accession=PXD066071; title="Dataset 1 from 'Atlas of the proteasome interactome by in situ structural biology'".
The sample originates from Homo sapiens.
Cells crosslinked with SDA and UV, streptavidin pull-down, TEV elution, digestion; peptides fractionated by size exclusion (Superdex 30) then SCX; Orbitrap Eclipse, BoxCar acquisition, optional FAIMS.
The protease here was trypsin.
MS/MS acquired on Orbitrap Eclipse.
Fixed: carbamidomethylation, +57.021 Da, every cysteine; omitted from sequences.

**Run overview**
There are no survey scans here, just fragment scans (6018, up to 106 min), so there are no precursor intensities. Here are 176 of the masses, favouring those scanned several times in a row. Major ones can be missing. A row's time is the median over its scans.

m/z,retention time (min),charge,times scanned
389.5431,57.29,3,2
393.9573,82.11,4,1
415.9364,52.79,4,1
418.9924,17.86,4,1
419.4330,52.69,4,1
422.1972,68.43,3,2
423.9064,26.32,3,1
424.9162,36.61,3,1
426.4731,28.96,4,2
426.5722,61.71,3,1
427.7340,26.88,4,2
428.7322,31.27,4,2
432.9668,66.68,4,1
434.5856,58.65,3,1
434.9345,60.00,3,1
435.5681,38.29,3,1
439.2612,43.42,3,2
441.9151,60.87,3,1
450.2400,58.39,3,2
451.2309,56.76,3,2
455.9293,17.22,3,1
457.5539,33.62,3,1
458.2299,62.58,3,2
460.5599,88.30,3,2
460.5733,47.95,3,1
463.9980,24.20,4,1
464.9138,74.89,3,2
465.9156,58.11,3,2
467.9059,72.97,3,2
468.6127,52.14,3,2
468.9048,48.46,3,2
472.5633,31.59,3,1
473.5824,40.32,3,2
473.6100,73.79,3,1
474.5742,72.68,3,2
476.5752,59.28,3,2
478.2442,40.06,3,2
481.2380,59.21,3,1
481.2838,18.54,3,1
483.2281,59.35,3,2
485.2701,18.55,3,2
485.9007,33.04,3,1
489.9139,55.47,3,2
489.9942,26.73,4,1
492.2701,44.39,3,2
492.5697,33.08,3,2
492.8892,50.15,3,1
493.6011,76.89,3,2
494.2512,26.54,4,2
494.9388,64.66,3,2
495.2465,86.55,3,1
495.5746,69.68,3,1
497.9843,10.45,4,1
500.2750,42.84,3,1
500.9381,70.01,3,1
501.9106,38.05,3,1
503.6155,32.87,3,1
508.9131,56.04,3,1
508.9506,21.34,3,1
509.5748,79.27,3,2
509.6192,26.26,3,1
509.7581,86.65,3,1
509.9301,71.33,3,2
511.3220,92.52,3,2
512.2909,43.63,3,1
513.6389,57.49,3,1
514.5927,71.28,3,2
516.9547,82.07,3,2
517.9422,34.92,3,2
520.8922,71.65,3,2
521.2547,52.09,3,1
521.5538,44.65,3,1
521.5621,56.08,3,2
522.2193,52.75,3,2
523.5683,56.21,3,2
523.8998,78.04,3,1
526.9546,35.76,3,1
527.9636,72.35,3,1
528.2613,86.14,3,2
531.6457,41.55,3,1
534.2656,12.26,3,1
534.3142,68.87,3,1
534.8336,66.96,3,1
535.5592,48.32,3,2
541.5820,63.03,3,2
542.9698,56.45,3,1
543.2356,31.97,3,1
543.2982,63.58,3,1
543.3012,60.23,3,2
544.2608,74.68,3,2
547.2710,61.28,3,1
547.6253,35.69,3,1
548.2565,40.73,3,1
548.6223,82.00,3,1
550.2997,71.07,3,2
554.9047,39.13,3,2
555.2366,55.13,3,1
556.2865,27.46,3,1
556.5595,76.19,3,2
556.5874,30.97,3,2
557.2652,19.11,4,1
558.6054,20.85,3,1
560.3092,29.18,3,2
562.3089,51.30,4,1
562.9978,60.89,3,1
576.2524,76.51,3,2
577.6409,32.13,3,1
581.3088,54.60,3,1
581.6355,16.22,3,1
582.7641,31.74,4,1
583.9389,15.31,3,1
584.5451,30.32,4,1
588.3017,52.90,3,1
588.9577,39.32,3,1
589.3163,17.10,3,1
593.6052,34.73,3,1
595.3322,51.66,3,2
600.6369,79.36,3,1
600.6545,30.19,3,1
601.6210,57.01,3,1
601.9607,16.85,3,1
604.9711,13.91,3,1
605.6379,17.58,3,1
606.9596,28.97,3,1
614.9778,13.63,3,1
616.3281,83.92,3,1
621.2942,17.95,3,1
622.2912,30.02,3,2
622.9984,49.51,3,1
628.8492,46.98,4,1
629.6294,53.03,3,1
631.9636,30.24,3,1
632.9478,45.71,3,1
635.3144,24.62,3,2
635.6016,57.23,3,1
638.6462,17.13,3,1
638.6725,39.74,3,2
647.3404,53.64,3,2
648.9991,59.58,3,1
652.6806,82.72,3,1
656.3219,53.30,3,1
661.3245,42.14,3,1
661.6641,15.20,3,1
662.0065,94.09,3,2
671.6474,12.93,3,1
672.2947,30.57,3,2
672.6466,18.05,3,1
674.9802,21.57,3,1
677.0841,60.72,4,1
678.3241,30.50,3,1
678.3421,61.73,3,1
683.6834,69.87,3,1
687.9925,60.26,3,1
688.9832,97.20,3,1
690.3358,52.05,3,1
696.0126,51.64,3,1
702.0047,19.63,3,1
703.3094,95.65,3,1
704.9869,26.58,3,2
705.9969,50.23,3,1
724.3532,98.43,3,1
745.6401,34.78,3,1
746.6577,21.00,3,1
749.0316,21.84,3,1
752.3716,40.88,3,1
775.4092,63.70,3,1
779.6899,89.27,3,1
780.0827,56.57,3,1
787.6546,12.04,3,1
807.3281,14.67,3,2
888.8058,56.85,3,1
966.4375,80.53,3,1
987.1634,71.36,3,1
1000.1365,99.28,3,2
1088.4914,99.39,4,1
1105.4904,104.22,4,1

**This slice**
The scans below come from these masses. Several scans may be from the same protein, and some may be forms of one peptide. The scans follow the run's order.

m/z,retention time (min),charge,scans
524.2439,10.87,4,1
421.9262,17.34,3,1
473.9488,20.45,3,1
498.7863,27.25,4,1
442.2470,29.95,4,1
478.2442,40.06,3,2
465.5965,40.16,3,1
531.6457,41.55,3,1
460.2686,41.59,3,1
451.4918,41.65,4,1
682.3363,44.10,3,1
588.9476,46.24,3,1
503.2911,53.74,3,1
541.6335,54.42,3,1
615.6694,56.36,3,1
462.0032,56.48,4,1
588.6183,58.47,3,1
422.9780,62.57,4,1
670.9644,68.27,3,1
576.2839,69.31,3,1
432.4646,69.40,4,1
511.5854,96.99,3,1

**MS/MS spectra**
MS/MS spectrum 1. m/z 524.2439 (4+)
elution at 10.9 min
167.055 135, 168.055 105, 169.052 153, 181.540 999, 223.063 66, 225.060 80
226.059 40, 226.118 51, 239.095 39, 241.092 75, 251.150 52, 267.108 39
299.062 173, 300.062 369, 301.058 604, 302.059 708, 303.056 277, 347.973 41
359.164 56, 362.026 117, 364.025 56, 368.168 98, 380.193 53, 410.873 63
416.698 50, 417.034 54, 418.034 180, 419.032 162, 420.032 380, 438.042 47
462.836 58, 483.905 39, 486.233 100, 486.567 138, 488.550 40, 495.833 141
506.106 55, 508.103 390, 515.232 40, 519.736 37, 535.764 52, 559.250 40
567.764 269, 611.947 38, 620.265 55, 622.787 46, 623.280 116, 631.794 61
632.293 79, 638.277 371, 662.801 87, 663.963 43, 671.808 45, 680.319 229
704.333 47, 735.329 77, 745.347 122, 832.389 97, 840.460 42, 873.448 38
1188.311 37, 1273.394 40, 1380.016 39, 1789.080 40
Best candidate: LHEEEPPQNM(ox)KPQSGNDK (confidence 90%)
Source protein: Eukaryotic translation initiation factor 2A (EIF2A, Q9BY44)
Assigned peaks: 251.15: b2 | 359.16: b6-H2O^2 | 368.17: b6^2 | 380.19: b3 | 416.70: b7^2 | 486.23: y13^3 | 486.57: y13^3+i | 535.76: y10-CH4SO^2 | 559.25: y10-NH3^2 | 567.76: y10^2 | 620.27: b5-H2O | 622.79: y11-H2O^2 | 623.28: y11-NH3^2 | 631.79: y11^2 | 632.29: y11^2+i | 638.28: b5 | 671.81: y12-NH3^2 | 680.32: y12^2 | 735.33: b6 | 745.35: y7 | 832.39: b7 | 873.45: y8

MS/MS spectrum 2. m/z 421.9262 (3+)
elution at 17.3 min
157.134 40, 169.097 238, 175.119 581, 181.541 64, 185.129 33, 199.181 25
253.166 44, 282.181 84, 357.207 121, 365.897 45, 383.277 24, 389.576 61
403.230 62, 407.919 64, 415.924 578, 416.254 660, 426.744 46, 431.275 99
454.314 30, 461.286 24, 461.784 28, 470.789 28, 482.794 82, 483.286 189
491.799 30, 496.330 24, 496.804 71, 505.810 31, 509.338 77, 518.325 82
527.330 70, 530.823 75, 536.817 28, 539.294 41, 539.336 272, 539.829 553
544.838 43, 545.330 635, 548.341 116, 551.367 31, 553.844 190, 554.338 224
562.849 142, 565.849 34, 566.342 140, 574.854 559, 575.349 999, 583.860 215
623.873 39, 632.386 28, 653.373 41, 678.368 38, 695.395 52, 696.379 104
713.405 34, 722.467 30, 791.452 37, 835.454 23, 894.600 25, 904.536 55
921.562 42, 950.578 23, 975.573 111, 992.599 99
Best candidate: PALLRPGRLDR (confidence 50%); PALIRPGRIDR (confidence 50%)
Source protein: 26S proteasome regulatory subunit 6B (PSMC4, P43686) (or a close relative)
Assigned peaks (best match): 157.13: internal AL-CO | 169.10: b2 | 175.12: y1 | 185.13: internal AL | 282.18: b3 | 357.21: y6^2 | 365.90: y9^3 | 383.28: internal LLR | 389.58: y10^3 | 403.23: y3 | 415.92: prec-H2O^3 | 416.25: prec-NH3^3 | 426.74: y7-NH3^2 | 431.28: b8^2 | 454.31: internal ALLR | 482.79: y8-H2O^2 | 483.29: y8-NH3^2 | 491.80: y8^2 | 536.82: b10-NH3^2 | 539.29: internal PGRLD | 539.34: y9-H2O^2 | 539.83: y9-NH3^2 | 545.33: b10^2 | 548.34: y9^2 | 551.37: b5 | 574.85: y10-H2O^2 | 575.35: y10-NH3^2 | 583.86: y10^2 | 632.39: prec^2 | 695.40: y6-H2O | 696.38: y6-NH3 | 713.41: y6

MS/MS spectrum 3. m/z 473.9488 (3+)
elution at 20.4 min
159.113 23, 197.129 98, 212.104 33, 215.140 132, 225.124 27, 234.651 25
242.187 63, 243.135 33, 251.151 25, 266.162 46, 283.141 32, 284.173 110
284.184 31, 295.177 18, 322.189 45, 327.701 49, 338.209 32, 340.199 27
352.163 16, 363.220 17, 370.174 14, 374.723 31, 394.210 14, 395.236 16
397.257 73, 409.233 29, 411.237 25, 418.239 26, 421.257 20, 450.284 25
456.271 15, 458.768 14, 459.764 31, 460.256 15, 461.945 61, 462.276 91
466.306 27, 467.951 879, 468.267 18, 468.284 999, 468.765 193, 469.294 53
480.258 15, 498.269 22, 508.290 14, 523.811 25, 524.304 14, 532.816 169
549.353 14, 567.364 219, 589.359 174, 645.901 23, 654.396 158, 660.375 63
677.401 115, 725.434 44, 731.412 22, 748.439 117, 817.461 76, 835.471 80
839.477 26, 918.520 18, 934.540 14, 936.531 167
Best candidate: ELLKPNASVALHK (confidence 99%)
Source protein: 26S proteasome regulatory subunit 6B (PSMC4, P43686)
Assigned peaks: 212.10: internal PN | 215.14: a2 | 225.12: b2-H2O | 234.65: y4^2 | 242.19: internal LK | 243.14: b2 | 251.15: internal LH | 266.16: y2-H2O | 283.14: internal PNA | 284.17: y2 | 284.18: y5^2 | 322.19: internal ALH | 327.70: y6^2 | 338.21: b3-H2O | 340.20: internal KPN | 363.22: y7^2 | 370.17: internal PNAS | 374.72: b7-H2O^2 | 397.26: y3 | 411.24: y8-H2O^2 | 418.24: b8-H2O^2 | 421.26: internal VALH | 450.28: y4-H2O | 459.76: y9-H2O^2 | 460.26: y9-NH3^2 | 466.31: b4-H2O | 467.95: prec-H2O^3 | 468.28: prec-H2O^3+i | 468.77: y9^2 | 523.81: y10-H2O^2 | 524.30: y10-NH3^2 | 532.82: y10^2 | 567.36: y5 | 589.36: y11^2 | 645.90: y12^2 | 654.40: y6 | 677.40: b6-H2O | 725.43: y7 | 748.44: b7-H2O | 835.47: b8-H2O | 839.48: y8 | 918.52: y9-H2O | 934.54: b9-H2O | 936.53: y9

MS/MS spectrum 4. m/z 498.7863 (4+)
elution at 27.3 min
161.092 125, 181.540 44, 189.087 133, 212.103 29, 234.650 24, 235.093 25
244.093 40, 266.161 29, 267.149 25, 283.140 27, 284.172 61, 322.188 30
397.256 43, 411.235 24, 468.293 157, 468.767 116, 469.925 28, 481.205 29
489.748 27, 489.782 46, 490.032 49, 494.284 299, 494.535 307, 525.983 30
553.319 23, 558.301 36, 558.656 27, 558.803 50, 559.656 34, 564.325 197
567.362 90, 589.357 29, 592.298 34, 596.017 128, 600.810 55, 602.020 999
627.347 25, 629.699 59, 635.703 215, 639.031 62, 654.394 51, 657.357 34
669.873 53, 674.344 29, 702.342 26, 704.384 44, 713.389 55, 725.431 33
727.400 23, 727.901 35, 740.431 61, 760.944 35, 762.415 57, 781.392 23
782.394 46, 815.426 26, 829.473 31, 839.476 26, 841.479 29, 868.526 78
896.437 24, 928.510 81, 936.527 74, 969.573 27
Relative to scan 3, this peptide measures about 572.29 Da heavier. The peaks in common include that scan's y4^2, y5, y6, y7, y8, y9, y9^2 and y11^2. Moved by the same mass: scan 3's b2 to 815.43 (b7 here).
Best candidate: STIDRELLKPNASVALHK (confidence 99%)
Source protein: 26S proteasome regulatory subunit 6B (PSMC4, P43686)
Assigned peaks: 161.09: a2 | 189.09: b2 | 212.10: internal PN | 234.65: y4^2 | 266.16: y2-H2O | 283.14: internal PNA | 284.17: y2 | 322.19: internal ALH | 397.26: y3 | 411.24: y8-H2O^2 | 468.29: y4 | 468.77: y9^2 | 494.28: prec-H2O^4 | 494.54: prec-NH3^4 | 525.98: y14^3 | 564.33: y15^3 | 567.36: y5 | 589.36: y11^2 | 602.02: y16^3 | 635.70: y17^3 | 654.39: y6 | 669.87: b12^2 | 674.34: a6 | 702.34: b6 | 704.38: b13-H2O^2 | 713.39: b13^2 | 725.43: y7 | 815.43: b7 | 839.48: y8 | 928.51: b8 | 936.53: y9

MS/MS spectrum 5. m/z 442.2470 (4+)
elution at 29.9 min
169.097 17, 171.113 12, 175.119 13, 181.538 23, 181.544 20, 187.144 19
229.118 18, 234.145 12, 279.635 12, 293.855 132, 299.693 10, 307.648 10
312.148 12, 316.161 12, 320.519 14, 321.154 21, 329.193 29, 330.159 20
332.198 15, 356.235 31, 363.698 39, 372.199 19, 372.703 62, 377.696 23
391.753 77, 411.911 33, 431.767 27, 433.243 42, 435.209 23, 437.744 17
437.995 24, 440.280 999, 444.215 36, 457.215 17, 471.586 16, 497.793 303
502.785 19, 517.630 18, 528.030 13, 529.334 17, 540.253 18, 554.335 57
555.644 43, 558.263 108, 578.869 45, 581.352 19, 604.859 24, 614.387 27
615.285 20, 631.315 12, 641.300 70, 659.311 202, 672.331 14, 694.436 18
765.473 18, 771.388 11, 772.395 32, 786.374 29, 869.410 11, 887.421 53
Best candidate: TNRADTLDPALLRPGR (confidence 99%)
Source protein: 26S proteasome regulatory subunit 6B (PSMC4, P43686)
Assigned peaks: 169.10: internal PA | 175.12: y1 | 229.12: internal LD | 279.64: b5^2 | 293.86: y8^3 | 299.69: y5^2 | 321.15: b6-H2O^2 | 329.19: y3 | 330.16: b6^2 | 332.20: y9^3 | 356.24: y6^2 | 372.20: b3 | 377.70: b7-H2O^2 | 391.75: y7^2 | 431.77: y8-NH3^2 | 435.21: b8-H2O^2 | 437.74: prec-H2O^4 | 438.00: prec-NH3^4 | 440.28: y8^2 | 444.22: b8^2 | 457.22: internal NRAD | 497.79: y9^2 | 517.63: y14^3 | 540.25: b5-H2O | 554.34: y10^2 | 555.64: y15^3 | 558.26: b5 | 581.35: y5-NH3 | 604.86: y11^2 | 631.32: a6 | 641.30: b6-H2O | 659.31: b6 | 694.44: y6-NH3 | 765.47: y7-NH3 | 772.40: b7 | 869.41: b8-H2O | 887.42: b8

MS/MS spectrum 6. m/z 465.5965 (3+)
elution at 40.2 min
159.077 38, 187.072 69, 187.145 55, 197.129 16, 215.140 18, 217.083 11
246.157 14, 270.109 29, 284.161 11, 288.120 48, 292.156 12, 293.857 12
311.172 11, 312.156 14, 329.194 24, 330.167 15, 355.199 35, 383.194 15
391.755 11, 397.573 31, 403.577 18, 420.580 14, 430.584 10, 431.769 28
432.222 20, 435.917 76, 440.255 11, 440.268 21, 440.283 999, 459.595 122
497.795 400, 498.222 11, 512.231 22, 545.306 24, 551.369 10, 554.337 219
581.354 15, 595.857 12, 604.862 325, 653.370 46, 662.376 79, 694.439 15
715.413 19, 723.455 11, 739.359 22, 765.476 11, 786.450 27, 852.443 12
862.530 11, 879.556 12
Compared with scan 5, the neutral mass is about 371.19 Da lighter. Recurring here: that scan's y3, y7^2, y8^2, y9^2, y10^2 and y11^2. Shifted by that mass: scan 5's b5 to 187.07 (b2 here), b6 to 288.12 (b3 here).
Best candidate: ADTLDPALLRPGR (confidence 99%)
Source protein: 26S proteasome regulatory subunit 6B (PSMC4, P43686)
Assigned peaks: 159.08: a2 | 187.07: b2 | 187.15: internal TL-CO | 197.13: internal TL-H2O | 215.14: internal TL | 217.08: internal DT | 270.11: b3-H2O | 288.12: b3 | 312.16: internal DTL-H2O | 329.19: y3 | 330.17: internal DTL | 383.19: b4-H2O | 391.76: y7^2 | 403.58: y11^3 | 431.77: y8-NH3^2 | 440.28: y8^2 | 459.60: prec-H2O^3 | 497.80: y9^2 | 498.22: b5-H2O | 551.37: internal PALLR | 554.34: y10^2 | 581.35: y5-NH3 | 595.86: y11-H2O^2 | 604.86: y11^2 | 653.37: y12-H2O^2 | 662.38: y12^2 | 694.44: y6-NH3 | 765.48: y7-NH3 | 862.53: y8-NH3 | 879.56: y8

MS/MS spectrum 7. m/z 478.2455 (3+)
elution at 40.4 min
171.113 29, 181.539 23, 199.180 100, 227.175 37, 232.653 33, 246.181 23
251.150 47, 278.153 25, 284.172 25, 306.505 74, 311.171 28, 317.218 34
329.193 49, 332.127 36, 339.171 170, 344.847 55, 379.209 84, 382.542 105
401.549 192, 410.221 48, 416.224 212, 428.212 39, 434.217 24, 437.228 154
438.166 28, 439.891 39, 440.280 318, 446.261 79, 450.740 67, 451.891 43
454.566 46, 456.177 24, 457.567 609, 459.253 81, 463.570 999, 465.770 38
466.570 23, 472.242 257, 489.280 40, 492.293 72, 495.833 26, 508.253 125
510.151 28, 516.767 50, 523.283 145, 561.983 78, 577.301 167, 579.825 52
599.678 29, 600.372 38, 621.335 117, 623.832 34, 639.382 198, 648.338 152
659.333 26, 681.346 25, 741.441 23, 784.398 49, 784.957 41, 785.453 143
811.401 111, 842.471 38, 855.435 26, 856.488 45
Best candidate: IHQIEYAMEAVK via the M+1 peak (confidence 90%)
Source protein: Proteasome subunit alpha type-1 (PSMA1, P25786)
Assigned peaks: 246.18: y2 | 251.15: b2 | 311.17: b5^2 | 317.22: y3 | 332.13: internal AME | 379.21: b3 | 446.26: y4 | 472.24: prec-NH3^3 | 492.29: b4 | 508.25: internal HQIE | 577.30: y5 | 621.34: b5 | 648.34: y6 | 784.40: b6 | 811.40: y7 | 855.44: b7

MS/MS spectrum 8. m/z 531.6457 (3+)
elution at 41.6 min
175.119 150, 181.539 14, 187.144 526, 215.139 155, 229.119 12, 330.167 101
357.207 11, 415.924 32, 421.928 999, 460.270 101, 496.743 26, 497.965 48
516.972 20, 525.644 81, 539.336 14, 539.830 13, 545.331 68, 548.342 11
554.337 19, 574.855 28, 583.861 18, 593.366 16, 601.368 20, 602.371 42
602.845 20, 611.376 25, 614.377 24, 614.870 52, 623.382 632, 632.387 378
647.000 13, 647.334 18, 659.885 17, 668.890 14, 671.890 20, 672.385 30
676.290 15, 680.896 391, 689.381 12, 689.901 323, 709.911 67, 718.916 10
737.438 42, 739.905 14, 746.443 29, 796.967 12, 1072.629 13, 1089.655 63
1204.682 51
Best candidate: TLDPALLRPGRLDR (confidence 50%); TLDPALIRPGRIDR (confidence 50%)
Source protein: 26S proteasome regulatory subunit 6B (PSMC4, P43686) (or a close relative)
Assigned peaks (best match): 175.12: y1 | 187.14: a2 | 215.14: b2 | 229.12: internal LD | 330.17: b3 | 357.21: y6^2 | 421.93: y11^3 | 460.27: y12^3 | 497.97: y13^3 | 525.64: prec-H2O^3 | 539.34: y9-H2O^2 | 539.83: y9-NH3^2 | 548.34: y9^2 | 574.86: y10-H2O^2 | 583.86: y10^2 | 623.38: y11-H2O^2 | 632.39: y11^2 | 680.90: y12-H2O^2 | 689.90: y12^2 | 709.91: b13^2 | 737.44: y13-H2O^2 | 746.44: y13^2 | 796.97: prec^2

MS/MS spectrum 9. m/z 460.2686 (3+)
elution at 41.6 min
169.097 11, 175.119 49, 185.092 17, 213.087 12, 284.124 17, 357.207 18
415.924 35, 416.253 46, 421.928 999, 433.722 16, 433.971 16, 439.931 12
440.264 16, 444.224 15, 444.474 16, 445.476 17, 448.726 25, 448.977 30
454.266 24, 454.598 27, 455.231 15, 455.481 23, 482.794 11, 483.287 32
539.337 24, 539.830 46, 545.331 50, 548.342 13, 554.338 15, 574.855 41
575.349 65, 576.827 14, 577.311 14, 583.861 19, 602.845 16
Best candidate: DPALLRPGRLDR (confidence 40%); DPALIRPGRIDR (confidence 40%)
Source protein: 26S proteasome regulatory subunit 6B (PSMC4, P43686) (or a close relative), if the peptide is right
Assigned peaks (best match): 175.12: y1 | 185.09: a2 | 213.09: b2 | 284.12: b3 | 357.21: y6^2 | 421.93: y11^3 | 454.27: prec-H2O^3 | 454.60: prec-NH3^3 | 482.79: y8-H2O^2 | 483.29: y8-NH3^2 | 539.34: y9-H2O^2 | 539.83: y9-NH3^2 | 545.33: b10^2 | 548.34: y9^2 | 574.86: y10-H2O^2 | 575.35: y10-NH3^2 | 583.86: y10^2 | 602.85: b11^2

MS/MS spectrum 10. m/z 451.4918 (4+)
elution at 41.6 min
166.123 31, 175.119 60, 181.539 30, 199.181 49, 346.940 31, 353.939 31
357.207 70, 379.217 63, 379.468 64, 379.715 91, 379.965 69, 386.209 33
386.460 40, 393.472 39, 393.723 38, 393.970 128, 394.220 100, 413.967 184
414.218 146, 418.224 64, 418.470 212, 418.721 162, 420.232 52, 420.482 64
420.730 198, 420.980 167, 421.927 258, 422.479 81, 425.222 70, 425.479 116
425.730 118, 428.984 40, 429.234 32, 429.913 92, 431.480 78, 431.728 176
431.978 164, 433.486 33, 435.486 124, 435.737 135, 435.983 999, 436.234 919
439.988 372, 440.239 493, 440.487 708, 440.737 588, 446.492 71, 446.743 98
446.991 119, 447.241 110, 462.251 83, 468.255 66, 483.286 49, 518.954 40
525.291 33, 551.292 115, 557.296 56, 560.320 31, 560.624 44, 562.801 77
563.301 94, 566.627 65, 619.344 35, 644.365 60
Best candidate: unidentified

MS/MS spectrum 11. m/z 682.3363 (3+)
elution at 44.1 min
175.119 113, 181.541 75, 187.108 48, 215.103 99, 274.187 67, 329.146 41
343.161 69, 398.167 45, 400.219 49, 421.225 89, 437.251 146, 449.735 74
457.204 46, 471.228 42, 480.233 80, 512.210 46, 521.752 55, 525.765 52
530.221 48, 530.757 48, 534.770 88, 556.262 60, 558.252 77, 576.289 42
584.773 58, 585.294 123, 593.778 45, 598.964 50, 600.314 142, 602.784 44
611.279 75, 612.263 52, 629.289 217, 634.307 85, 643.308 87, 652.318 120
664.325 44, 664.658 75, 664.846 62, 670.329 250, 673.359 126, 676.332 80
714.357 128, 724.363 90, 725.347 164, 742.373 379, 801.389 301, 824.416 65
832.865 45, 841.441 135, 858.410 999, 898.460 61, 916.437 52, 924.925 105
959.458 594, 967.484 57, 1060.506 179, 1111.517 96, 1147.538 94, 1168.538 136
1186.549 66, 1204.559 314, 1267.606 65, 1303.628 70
Best candidate: VDQNTAIVGSTTGSNYYVR (confidence 99%)
Source protein: 26S proteasome regulatory subunit 6B (PSMC4, P43686)
Assigned peaks: 175.12: y1 | 187.11: a2 | 215.10: b2 | 274.19: y2 | 343.16: b3 | 400.22: internal NTAI | 437.25: y3 | 457.20: b4 | 471.23: y8-H2O^2 | 480.23: y8^2 | 521.75: y9-H2O^2 | 530.76: y9^2 | 558.25: b5 | 593.78: y11-H2O^2 | 600.31: y4 | 602.78: y11^2 | 611.28: b6-H2O | 612.26: b6-NH3 | 629.29: b6 | 643.31: y12-H2O^2 | 652.32: y12^2 | 676.33: prec-H2O^3 | 714.36: y5 | 724.36: b7-H2O | 725.35: b7-NH3 | 742.37: b7 | 801.39: y6 | 824.42: b8-NH3 | 841.44: b8 | 858.41: y7 | 898.46: b9 | 959.46: y8 | 967.48: b10-H2O | 1060.51: y9 | 1147.54: y10 | 1186.55: y11-H2O | 1204.56: y11 | 1303.63: y12

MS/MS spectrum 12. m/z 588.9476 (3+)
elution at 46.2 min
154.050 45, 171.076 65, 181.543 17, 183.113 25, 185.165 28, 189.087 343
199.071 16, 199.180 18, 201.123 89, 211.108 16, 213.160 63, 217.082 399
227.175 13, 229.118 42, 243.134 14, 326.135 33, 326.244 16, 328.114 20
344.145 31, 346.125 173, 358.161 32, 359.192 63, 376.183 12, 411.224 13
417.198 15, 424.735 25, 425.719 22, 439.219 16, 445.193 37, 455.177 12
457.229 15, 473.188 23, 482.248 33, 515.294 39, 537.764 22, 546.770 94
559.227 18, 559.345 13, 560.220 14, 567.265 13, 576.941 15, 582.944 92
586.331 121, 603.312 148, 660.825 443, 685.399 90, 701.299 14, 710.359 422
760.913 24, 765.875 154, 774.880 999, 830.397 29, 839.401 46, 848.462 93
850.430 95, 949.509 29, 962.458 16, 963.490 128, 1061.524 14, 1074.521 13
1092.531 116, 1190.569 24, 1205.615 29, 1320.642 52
Best candidate: SEEVDLEDYVARPDK (confidence 99%)
Source protein: 26S proteasome regulatory subunit 6B (PSMC4, P43686)
Assigned peaks: 189.09: a2 | 199.07: b2-H2O | 201.12: internal EV-CO | 211.11: internal EV-H2O | 217.08: b2 | 229.12: internal EV | 243.13: internal LE | 326.14: internal EVD-H2O | 328.11: b3-H2O | 344.15: internal EVD | 346.13: b3 | 358.16: internal EEV | 359.19: y3 | 417.20: a4 | 424.74: y7^2 | 445.19: b4 | 457.23: internal EVDL | 473.19: internal EEVD | 482.25: y8^2 | 515.29: y4 | 537.76: y9-H2O^2 | 546.77: y9^2 | 560.22: b5 | 582.94: prec-H2O^3 | 586.33: y5 | 603.31: y10^2 | 660.83: y11^2 | 685.40: y6 | 710.36: y12^2 | 765.88: y13-H2O^2 | 774.88: y13^2 | 830.40: y14-H2O^2 | 839.40: y14^2 | 848.46: y7 | 963.49: y8 | 1074.52: y9-H2O | 1092.53: y9 | 1205.62: y10 | 1320.64: y11

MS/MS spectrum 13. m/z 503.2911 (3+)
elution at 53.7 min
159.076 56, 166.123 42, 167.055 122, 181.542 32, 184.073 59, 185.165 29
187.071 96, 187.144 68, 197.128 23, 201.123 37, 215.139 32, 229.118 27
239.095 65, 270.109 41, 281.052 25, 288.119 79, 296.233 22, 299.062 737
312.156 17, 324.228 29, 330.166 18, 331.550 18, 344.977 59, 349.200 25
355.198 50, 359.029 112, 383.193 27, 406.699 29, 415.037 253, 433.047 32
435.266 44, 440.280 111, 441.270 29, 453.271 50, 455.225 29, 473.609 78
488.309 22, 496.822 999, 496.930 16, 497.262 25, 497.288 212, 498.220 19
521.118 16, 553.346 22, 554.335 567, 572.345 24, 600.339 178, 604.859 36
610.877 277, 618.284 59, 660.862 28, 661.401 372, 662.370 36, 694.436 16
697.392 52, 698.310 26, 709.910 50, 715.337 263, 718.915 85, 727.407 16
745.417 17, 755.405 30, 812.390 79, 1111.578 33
Compared with scan 6, this peptide measures about 113.08 Da heavier. The peaks in common include scan 6's b2 and b3. Shifted by that mass, divided by the ion's charge: scan 6's y8^2 to 496.82 (y9^2 here), y9^2 to 554.34 (y10^2 here), y10^2 to 610.88 (y11^2 here), y11^2 to 661.40 (y12^2 here), y11^3 to 441.27 (y12^3 here).
Best candidate: ADTLDPALLRPGRL (confidence 90%)
Source protein: 26S proteasome regulatory subunit 6B (PSMC4, P43686)
Assigned peaks: 159.08: a2 | 187.07: b2 | 187.14: internal TL-CO | 197.13: internal TL-H2O | 201.12: internal LD-CO | 215.14: internal TL | 229.12: internal LD | 270.11: b3-H2O | 288.12: b3 | 312.16: internal DTL-H2O | 330.17: internal DTL | 383.19: b4-H2O | 441.27: y12^3 | 488.31: y9-NH3^2 | 496.82: y9^2 | 497.29: prec-H2O^3 | 498.22: b5-H2O | 554.34: y10^2 | 610.88: y11^2 | 661.40: y12^2 | 694.44: y6-NH3 | 709.91: y13-H2O^2 | 718.92: y13^2

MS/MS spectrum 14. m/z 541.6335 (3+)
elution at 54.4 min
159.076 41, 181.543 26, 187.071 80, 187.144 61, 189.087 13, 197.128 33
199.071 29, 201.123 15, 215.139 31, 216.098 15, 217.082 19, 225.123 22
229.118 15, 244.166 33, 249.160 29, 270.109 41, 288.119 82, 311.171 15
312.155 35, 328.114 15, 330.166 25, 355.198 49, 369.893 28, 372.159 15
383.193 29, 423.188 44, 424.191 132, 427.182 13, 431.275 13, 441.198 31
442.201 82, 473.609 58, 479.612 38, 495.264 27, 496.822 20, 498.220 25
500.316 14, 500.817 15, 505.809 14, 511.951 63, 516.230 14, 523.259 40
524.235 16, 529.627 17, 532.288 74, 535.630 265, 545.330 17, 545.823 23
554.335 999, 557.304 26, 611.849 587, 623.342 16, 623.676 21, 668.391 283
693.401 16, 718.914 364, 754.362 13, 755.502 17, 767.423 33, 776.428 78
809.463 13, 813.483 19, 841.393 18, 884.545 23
Compared with scan 13, the neutral mass is about 115.03 Da heavier. Shared peaks include that scan's b2 and b3. Moved by the same mass, divided by the ion's charge: that scan's y9^2 to 554.34 (y10^2 here), y10^2 to 611.85 (y11^2 here), y11^2 to 668.39 (y12^2 here), y12^2 to 718.91 (y13^2 here), y12^3 to 479.61 (y13^3 here).
Best candidate: ADTLDPALLRPGRLD (confidence 99%)
Source protein: 26S proteasome regulatory subunit 6B (PSMC4, P43686)
Assigned peaks: 159.08: a2 | 187.07: b2 | 187.14: internal TL-CO | 189.09: internal DT-CO | 197.13: internal TL-H2O | 199.07: internal DT-H2O | 215.14: internal TL | 217.08: internal DT | 229.12: y2-H2O | 270.11: b3-H2O | 288.12: b3 | 312.16: internal DTL-H2O | 330.17: internal DTL | 383.19: b4-H2O | 479.61: y13^3 | 498.22: b5-H2O | 505.81: y9^2 | 516.23: b5 | 535.63: prec-H2O^3 | 545.33: y10-H2O^2 | 545.82: y10-NH3^2 | 554.34: y10^2 | 557.30: y5 | 611.85: y11^2 | 668.39: y12^2 | 718.91: y13^2 | 767.42: y14-H2O^2 | 776.43: y14^2 | 809.46: y7-NH3

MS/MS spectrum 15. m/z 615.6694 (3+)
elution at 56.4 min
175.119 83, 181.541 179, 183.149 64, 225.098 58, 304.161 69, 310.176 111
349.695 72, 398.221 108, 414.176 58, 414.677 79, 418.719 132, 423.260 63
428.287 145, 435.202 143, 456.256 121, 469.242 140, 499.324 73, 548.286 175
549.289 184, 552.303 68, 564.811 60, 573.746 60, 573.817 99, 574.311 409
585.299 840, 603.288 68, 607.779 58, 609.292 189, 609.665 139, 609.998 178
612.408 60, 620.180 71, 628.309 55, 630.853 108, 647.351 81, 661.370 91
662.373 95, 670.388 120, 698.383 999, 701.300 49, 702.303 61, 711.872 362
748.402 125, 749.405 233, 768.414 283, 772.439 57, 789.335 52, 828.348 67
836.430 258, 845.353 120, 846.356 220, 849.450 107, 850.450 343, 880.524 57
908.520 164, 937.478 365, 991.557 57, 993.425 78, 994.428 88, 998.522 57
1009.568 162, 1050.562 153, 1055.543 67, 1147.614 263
Best candidate: REAVELPLTHFELYK (confidence 99%)
Source protein: 26S proteasome regulatory subunit 6B (PSMC4, P43686)
Assigned peaks: 310.18: y2 | 349.70: b6^2 | 398.22: b7^2 | 414.18: internal HFE | 418.72: y6^2 | 423.26: y3 | 456.26: b4 | 469.24: y7^2 | 552.30: y4 | 564.81: b10-H2O^2 | 573.82: b10^2 | 574.31: y9^2 | 585.30: b5 | 609.67: prec-H2O^3 | 610.00: prec-NH3^3 | 630.85: y10^2 | 647.35: b11^2 | 670.39: a6 | 698.38: b6 | 711.87: b12^2 | 768.41: b13^2 | 836.43: y6 | 880.52: a8 | 908.52: b8 | 937.48: y7 | 991.56: b9-H2O | 1009.57: b9 | 1050.56: y8 | 1147.61: y9

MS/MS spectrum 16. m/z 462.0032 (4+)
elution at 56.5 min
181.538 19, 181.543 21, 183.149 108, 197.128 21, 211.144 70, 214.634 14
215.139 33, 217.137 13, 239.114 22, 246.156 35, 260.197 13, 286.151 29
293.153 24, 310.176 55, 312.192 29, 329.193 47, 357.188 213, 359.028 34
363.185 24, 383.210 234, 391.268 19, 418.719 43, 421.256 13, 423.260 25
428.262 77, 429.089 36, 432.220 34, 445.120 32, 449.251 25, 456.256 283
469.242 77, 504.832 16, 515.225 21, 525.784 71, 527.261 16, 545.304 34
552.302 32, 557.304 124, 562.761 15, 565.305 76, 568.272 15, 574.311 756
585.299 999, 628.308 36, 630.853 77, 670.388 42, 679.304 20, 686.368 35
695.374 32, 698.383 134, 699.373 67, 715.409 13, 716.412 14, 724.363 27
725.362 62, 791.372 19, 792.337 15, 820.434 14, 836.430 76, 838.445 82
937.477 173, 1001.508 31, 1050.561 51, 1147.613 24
Same neutral mass as scan 15, in a different charge state and at about the same time. Recurring here: that scan's y6, y6^2, y7, y7^2, y8, y9, y9^2 and y10^2.
Best candidate: REAVELPLTHFELYK (confidence 99%)
Source protein: 26S proteasome regulatory subunit 6B (PSMC4, P43686)
Assigned peaks: 183.15: internal LP-CO | 197.13: internal LT-H2O | 211.14: internal LP | 215.14: internal LT | 239.11: internal TH | 286.15: b2 | 293.15: b5^2 | 310.18: y2 | 312.19: internal PLT | 329.19: a3 | 357.19: b3 | 383.21: y9^3 | 418.72: y6^2 | 423.26: y3 | 428.26: a4 | 449.25: internal PLTH | 456.26: b4 | 469.24: y7^2 | 515.23: internal THFE | 525.78: y8^2 | 527.26: internal HFEL | 552.30: y4 | 557.30: a5 | 565.31: b10-NH3^2 | 568.27: b5-NH3 | 574.31: y9^2 | 585.30: b5 | 630.85: y10^2 | 670.39: a6 | 686.37: y11-H2O^2 | 695.37: y11^2 | 698.38: b6 | 699.37: y5 | 725.36: internal PLTHFE | 836.43: y6 | 937.48: y7 | 1050.56: y8 | 1147.61: y9

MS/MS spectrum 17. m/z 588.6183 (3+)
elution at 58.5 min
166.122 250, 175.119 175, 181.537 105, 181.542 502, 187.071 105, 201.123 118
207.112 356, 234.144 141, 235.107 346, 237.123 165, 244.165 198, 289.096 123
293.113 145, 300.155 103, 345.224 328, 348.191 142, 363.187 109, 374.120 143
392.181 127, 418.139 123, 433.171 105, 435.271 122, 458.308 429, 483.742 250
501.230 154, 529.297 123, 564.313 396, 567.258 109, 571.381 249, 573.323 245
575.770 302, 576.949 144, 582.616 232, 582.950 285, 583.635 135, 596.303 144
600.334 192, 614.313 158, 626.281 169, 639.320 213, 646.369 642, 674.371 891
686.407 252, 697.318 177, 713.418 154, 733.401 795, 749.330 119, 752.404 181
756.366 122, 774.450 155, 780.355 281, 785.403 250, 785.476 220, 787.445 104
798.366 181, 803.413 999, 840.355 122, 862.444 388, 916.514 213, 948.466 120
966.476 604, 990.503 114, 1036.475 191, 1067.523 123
Best candidate: ADINSICQESGMLAVR (confidence 99%)
Source protein: 26S proteasome regulatory subunit 6B (PSMC4, P43686)
Assigned peaks: 175.12: y1 | 187.07: b2 | 300.16: b3 | 345.22: y3 | 418.14: internal CQE | 458.31: y4 | 501.23: b5 | 567.26: y10-NH3^2 | 575.77: y10^2 | 582.62: prec-H2O^3 | 582.95: prec-H2O^3+i | 596.30: b6-H2O | 614.31: b6 | 646.37: y6 | 733.40: y7 | 862.44: y8 | 990.50: y9

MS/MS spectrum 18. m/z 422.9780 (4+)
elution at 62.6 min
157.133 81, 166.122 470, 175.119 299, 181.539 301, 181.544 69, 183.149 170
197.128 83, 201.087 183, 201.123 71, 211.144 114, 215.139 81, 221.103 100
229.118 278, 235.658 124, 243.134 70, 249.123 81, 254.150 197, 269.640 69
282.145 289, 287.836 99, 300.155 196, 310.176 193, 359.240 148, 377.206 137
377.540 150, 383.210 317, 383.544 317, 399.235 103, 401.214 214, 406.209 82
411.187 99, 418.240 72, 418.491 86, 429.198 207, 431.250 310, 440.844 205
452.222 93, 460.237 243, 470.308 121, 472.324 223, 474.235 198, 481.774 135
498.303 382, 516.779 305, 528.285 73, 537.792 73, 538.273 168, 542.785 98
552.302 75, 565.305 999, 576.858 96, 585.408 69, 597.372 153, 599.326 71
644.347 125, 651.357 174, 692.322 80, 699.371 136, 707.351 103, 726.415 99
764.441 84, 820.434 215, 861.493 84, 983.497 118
Against scan 16, this peptide measures about 156.10 Da lighter. The peaks in common include scan 16's y2, y4, y5 and y9^3. Shifted by that mass: scan 16's b3 to 201.09 (b2 here), b4 to 300.16 (b3 here), b5 to 429.20 (b4 here).
Best candidate: EAVELPLTHFELYK (confidence 99%)
Source protein: 26S proteasome regulatory subunit 6B (PSMC4, P43686)
Assigned peaks: 201.09: b2 | 282.15: b3-H2O | 300.16: b3 | 310.18: y2 | 383.21: y9^3 | 383.54: y9^3+i | 411.19: b4-H2O | 429.20: b4 | 460.24: y7-H2O^2 | 516.78: y8-H2O^2 | 552.30: y4 | 565.31: y9-H2O^2 | 699.37: y5

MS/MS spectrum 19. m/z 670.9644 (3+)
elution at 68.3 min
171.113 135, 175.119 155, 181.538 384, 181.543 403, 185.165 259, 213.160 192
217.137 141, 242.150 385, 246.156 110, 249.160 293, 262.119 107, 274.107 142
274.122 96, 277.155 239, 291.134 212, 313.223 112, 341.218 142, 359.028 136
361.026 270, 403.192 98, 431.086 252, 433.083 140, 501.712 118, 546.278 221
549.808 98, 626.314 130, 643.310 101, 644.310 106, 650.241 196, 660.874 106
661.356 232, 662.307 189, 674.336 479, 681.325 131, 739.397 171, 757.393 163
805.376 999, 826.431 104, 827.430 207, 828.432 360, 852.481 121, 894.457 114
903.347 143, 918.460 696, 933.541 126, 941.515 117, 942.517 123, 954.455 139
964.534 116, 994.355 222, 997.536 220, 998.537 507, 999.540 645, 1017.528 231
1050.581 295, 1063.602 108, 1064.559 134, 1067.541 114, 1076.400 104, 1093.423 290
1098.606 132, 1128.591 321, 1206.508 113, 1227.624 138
Best candidate: FNESGDPSCVIMQNWAR (confidence 99%)
Source protein: Spliceosome associated factor 3, U4/U6 recycling protein (SART3, Q15020)
Assigned peaks: 175.12: y1 | 246.16: y2 | 262.12: b2 | 403.19: y6^2 | 546.28: y4 | 650.24: b6 | 674.34: y5 | 681.33: y11^2 | 805.38: y6 | 918.46: y7 | 994.36: b9 | 1017.53: y8 | 1076.40: b10-NH3 | 1093.42: b10 | 1206.51: b11

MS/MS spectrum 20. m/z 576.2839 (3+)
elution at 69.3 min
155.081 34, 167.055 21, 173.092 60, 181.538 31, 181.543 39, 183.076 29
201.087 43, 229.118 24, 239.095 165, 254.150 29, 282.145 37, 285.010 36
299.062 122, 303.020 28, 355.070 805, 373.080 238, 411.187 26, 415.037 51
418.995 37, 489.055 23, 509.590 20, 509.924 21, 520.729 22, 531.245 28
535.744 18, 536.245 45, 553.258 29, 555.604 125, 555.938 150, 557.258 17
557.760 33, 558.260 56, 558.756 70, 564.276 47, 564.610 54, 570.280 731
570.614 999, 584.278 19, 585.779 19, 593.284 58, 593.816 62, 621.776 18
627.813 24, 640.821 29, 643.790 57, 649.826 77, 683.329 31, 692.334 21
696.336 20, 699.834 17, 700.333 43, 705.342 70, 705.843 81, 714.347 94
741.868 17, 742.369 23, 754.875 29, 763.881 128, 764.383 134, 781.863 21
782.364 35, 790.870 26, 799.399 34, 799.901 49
Best candidate: not identified

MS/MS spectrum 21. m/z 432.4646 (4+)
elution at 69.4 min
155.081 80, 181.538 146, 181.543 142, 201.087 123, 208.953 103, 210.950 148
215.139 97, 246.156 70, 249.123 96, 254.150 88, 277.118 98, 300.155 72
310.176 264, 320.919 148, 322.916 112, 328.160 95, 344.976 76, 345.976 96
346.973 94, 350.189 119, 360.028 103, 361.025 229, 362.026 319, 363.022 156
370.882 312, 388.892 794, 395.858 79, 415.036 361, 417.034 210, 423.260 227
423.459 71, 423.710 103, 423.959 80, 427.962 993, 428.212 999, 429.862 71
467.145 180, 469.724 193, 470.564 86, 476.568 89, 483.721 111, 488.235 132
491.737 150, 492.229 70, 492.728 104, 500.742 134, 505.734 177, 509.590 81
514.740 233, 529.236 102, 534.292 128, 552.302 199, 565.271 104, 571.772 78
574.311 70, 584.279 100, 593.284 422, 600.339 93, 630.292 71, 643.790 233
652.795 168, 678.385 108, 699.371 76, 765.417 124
Against scan 18, the neutral mass is about 37.95 Da heavier. Shared peaks include scan 18's b2, b3, y2, y4 and y5. Shifted by that mass: that scan's b4 to 467.15.
Best candidate: EAVELPLTHFELYK plus a calcium ion in place of two protons (+37.947 Da), site not determined (confidence 90%)
Source protein: 26S proteasome regulatory subunit 6B (PSMC4, P43686)
Assigned peaks: 201.09: b2 | 300.16: b3 | 310.18: y2 | 350.19: y5^2 | 423.26: y3 | 427.96: prec-H2O^4 | 428.21: prec-NH3^4 | 467.15: b4 | 476.57: y11^3 | 505.73: b9-H2O^2 | 509.59: y12^3 | 514.74: b9^2 | 534.29: y4-H2O | 552.30: y4 | 574.31: y9^2 | 643.79: b11-H2O^2 | 652.80: b11^2 | 699.37: y5

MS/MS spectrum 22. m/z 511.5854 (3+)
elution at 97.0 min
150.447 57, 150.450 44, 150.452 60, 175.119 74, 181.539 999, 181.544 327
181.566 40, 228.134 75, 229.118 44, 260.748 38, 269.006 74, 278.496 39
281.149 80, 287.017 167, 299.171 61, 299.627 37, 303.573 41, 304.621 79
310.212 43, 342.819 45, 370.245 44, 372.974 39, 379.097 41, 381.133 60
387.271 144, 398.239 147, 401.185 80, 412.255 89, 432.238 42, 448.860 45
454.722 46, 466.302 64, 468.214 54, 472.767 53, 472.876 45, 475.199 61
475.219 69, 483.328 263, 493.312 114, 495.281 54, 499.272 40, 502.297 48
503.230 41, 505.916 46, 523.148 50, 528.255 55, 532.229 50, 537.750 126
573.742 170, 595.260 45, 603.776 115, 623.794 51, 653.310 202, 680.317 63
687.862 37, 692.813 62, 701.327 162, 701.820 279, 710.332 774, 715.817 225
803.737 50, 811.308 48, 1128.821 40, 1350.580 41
Best candidate: INVNEIFYDLVR, carrying a calcium ion in place of two protons (+37.947 Da) at an undetermined site (confidence 90%)
Source protein: Ras-related protein Rap-1A (RAP1A, P62834) (or a close relative)
Assigned peaks: 175.12: y1 | 228.13: b2 | 370.25: y3-NH3 | 387.27: y3 | 502.30: y4 | 537.75: y8-H2O^2 | 595.26: y9-NH3^2 | 603.78: y9^2 | 653.31: y10^2 | 701.33: y11-H2O^2 | 701.82: y11-NH3^2 | 710.33: y11^2

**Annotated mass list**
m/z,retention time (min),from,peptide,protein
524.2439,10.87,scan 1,LHEEEPPQNM(ox)KPQSGNDK,EIF2A
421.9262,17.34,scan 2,PALLRPGRLDR (I or L uncertain),PSMC4 (or a close relative)
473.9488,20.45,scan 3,ELLKPNASVALHK,PSMC4
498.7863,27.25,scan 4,STIDRELLKPNASVALHK,PSMC4
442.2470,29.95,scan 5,TNRADTLDPALLRPGR,PSMC4
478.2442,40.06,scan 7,IHQIEYAMEAVK via the M+1 peak,PSMA1
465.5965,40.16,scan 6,ADTLDPALLRPGR,PSMC4
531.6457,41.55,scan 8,TLDPALLRPGRLDR (I or L uncertain),PSMC4 (or a close relative)
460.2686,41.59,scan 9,DPALLRPGRLDR (only a guess),"PSMC4 (or a close relative), if the peptide is right"
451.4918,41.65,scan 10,unlabelled,-
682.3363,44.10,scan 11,VDQNTAIVGSTTGSNYYVR,PSMC4
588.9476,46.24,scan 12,SEEVDLEDYVARPDK,PSMC4
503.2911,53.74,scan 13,ADTLDPALLRPGRL,PSMC4
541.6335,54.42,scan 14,ADTLDPALLRPGRLD,PSMC4
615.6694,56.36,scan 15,REAVELPLTHFELYK,PSMC4
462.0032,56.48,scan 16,REAVELPLTHFELYK,PSMC4
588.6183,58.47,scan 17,ADINSICQESGMLAVR,PSMC4
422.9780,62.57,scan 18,EAVELPLTHFELYK,PSMC4
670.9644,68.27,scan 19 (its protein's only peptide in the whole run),FNESGDPSCVIMQNWAR,SART3 (rests on one peptide)
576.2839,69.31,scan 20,unlabelled,-
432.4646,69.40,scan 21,"EAVELPLTHFELYK, carrying a calcium ion in place of two protons (+37.947 Da) at an undetermined site",PSMC4
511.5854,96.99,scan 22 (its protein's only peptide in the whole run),INVNEIFYDLVR with a calcium ion in place of two protons (+37.947 Da) (unlocalised),RAP1A (or a close relative) (rests on one peptide)

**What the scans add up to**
- Scans 2, 3, 4, 5, 6, 8, 11, 12, 13, 14, 15, 16, 17, 18 and 21: 13 peptides of 26S proteasome regulatory subunit 6B (PSMC4, P43686). These scans cover residues 96-114, 117-134, 178-192, 311-329, 355-369 and 373-388 of its 418 residues. 2 of the peptides could also come from a close relative. Scan 9 may belong here too.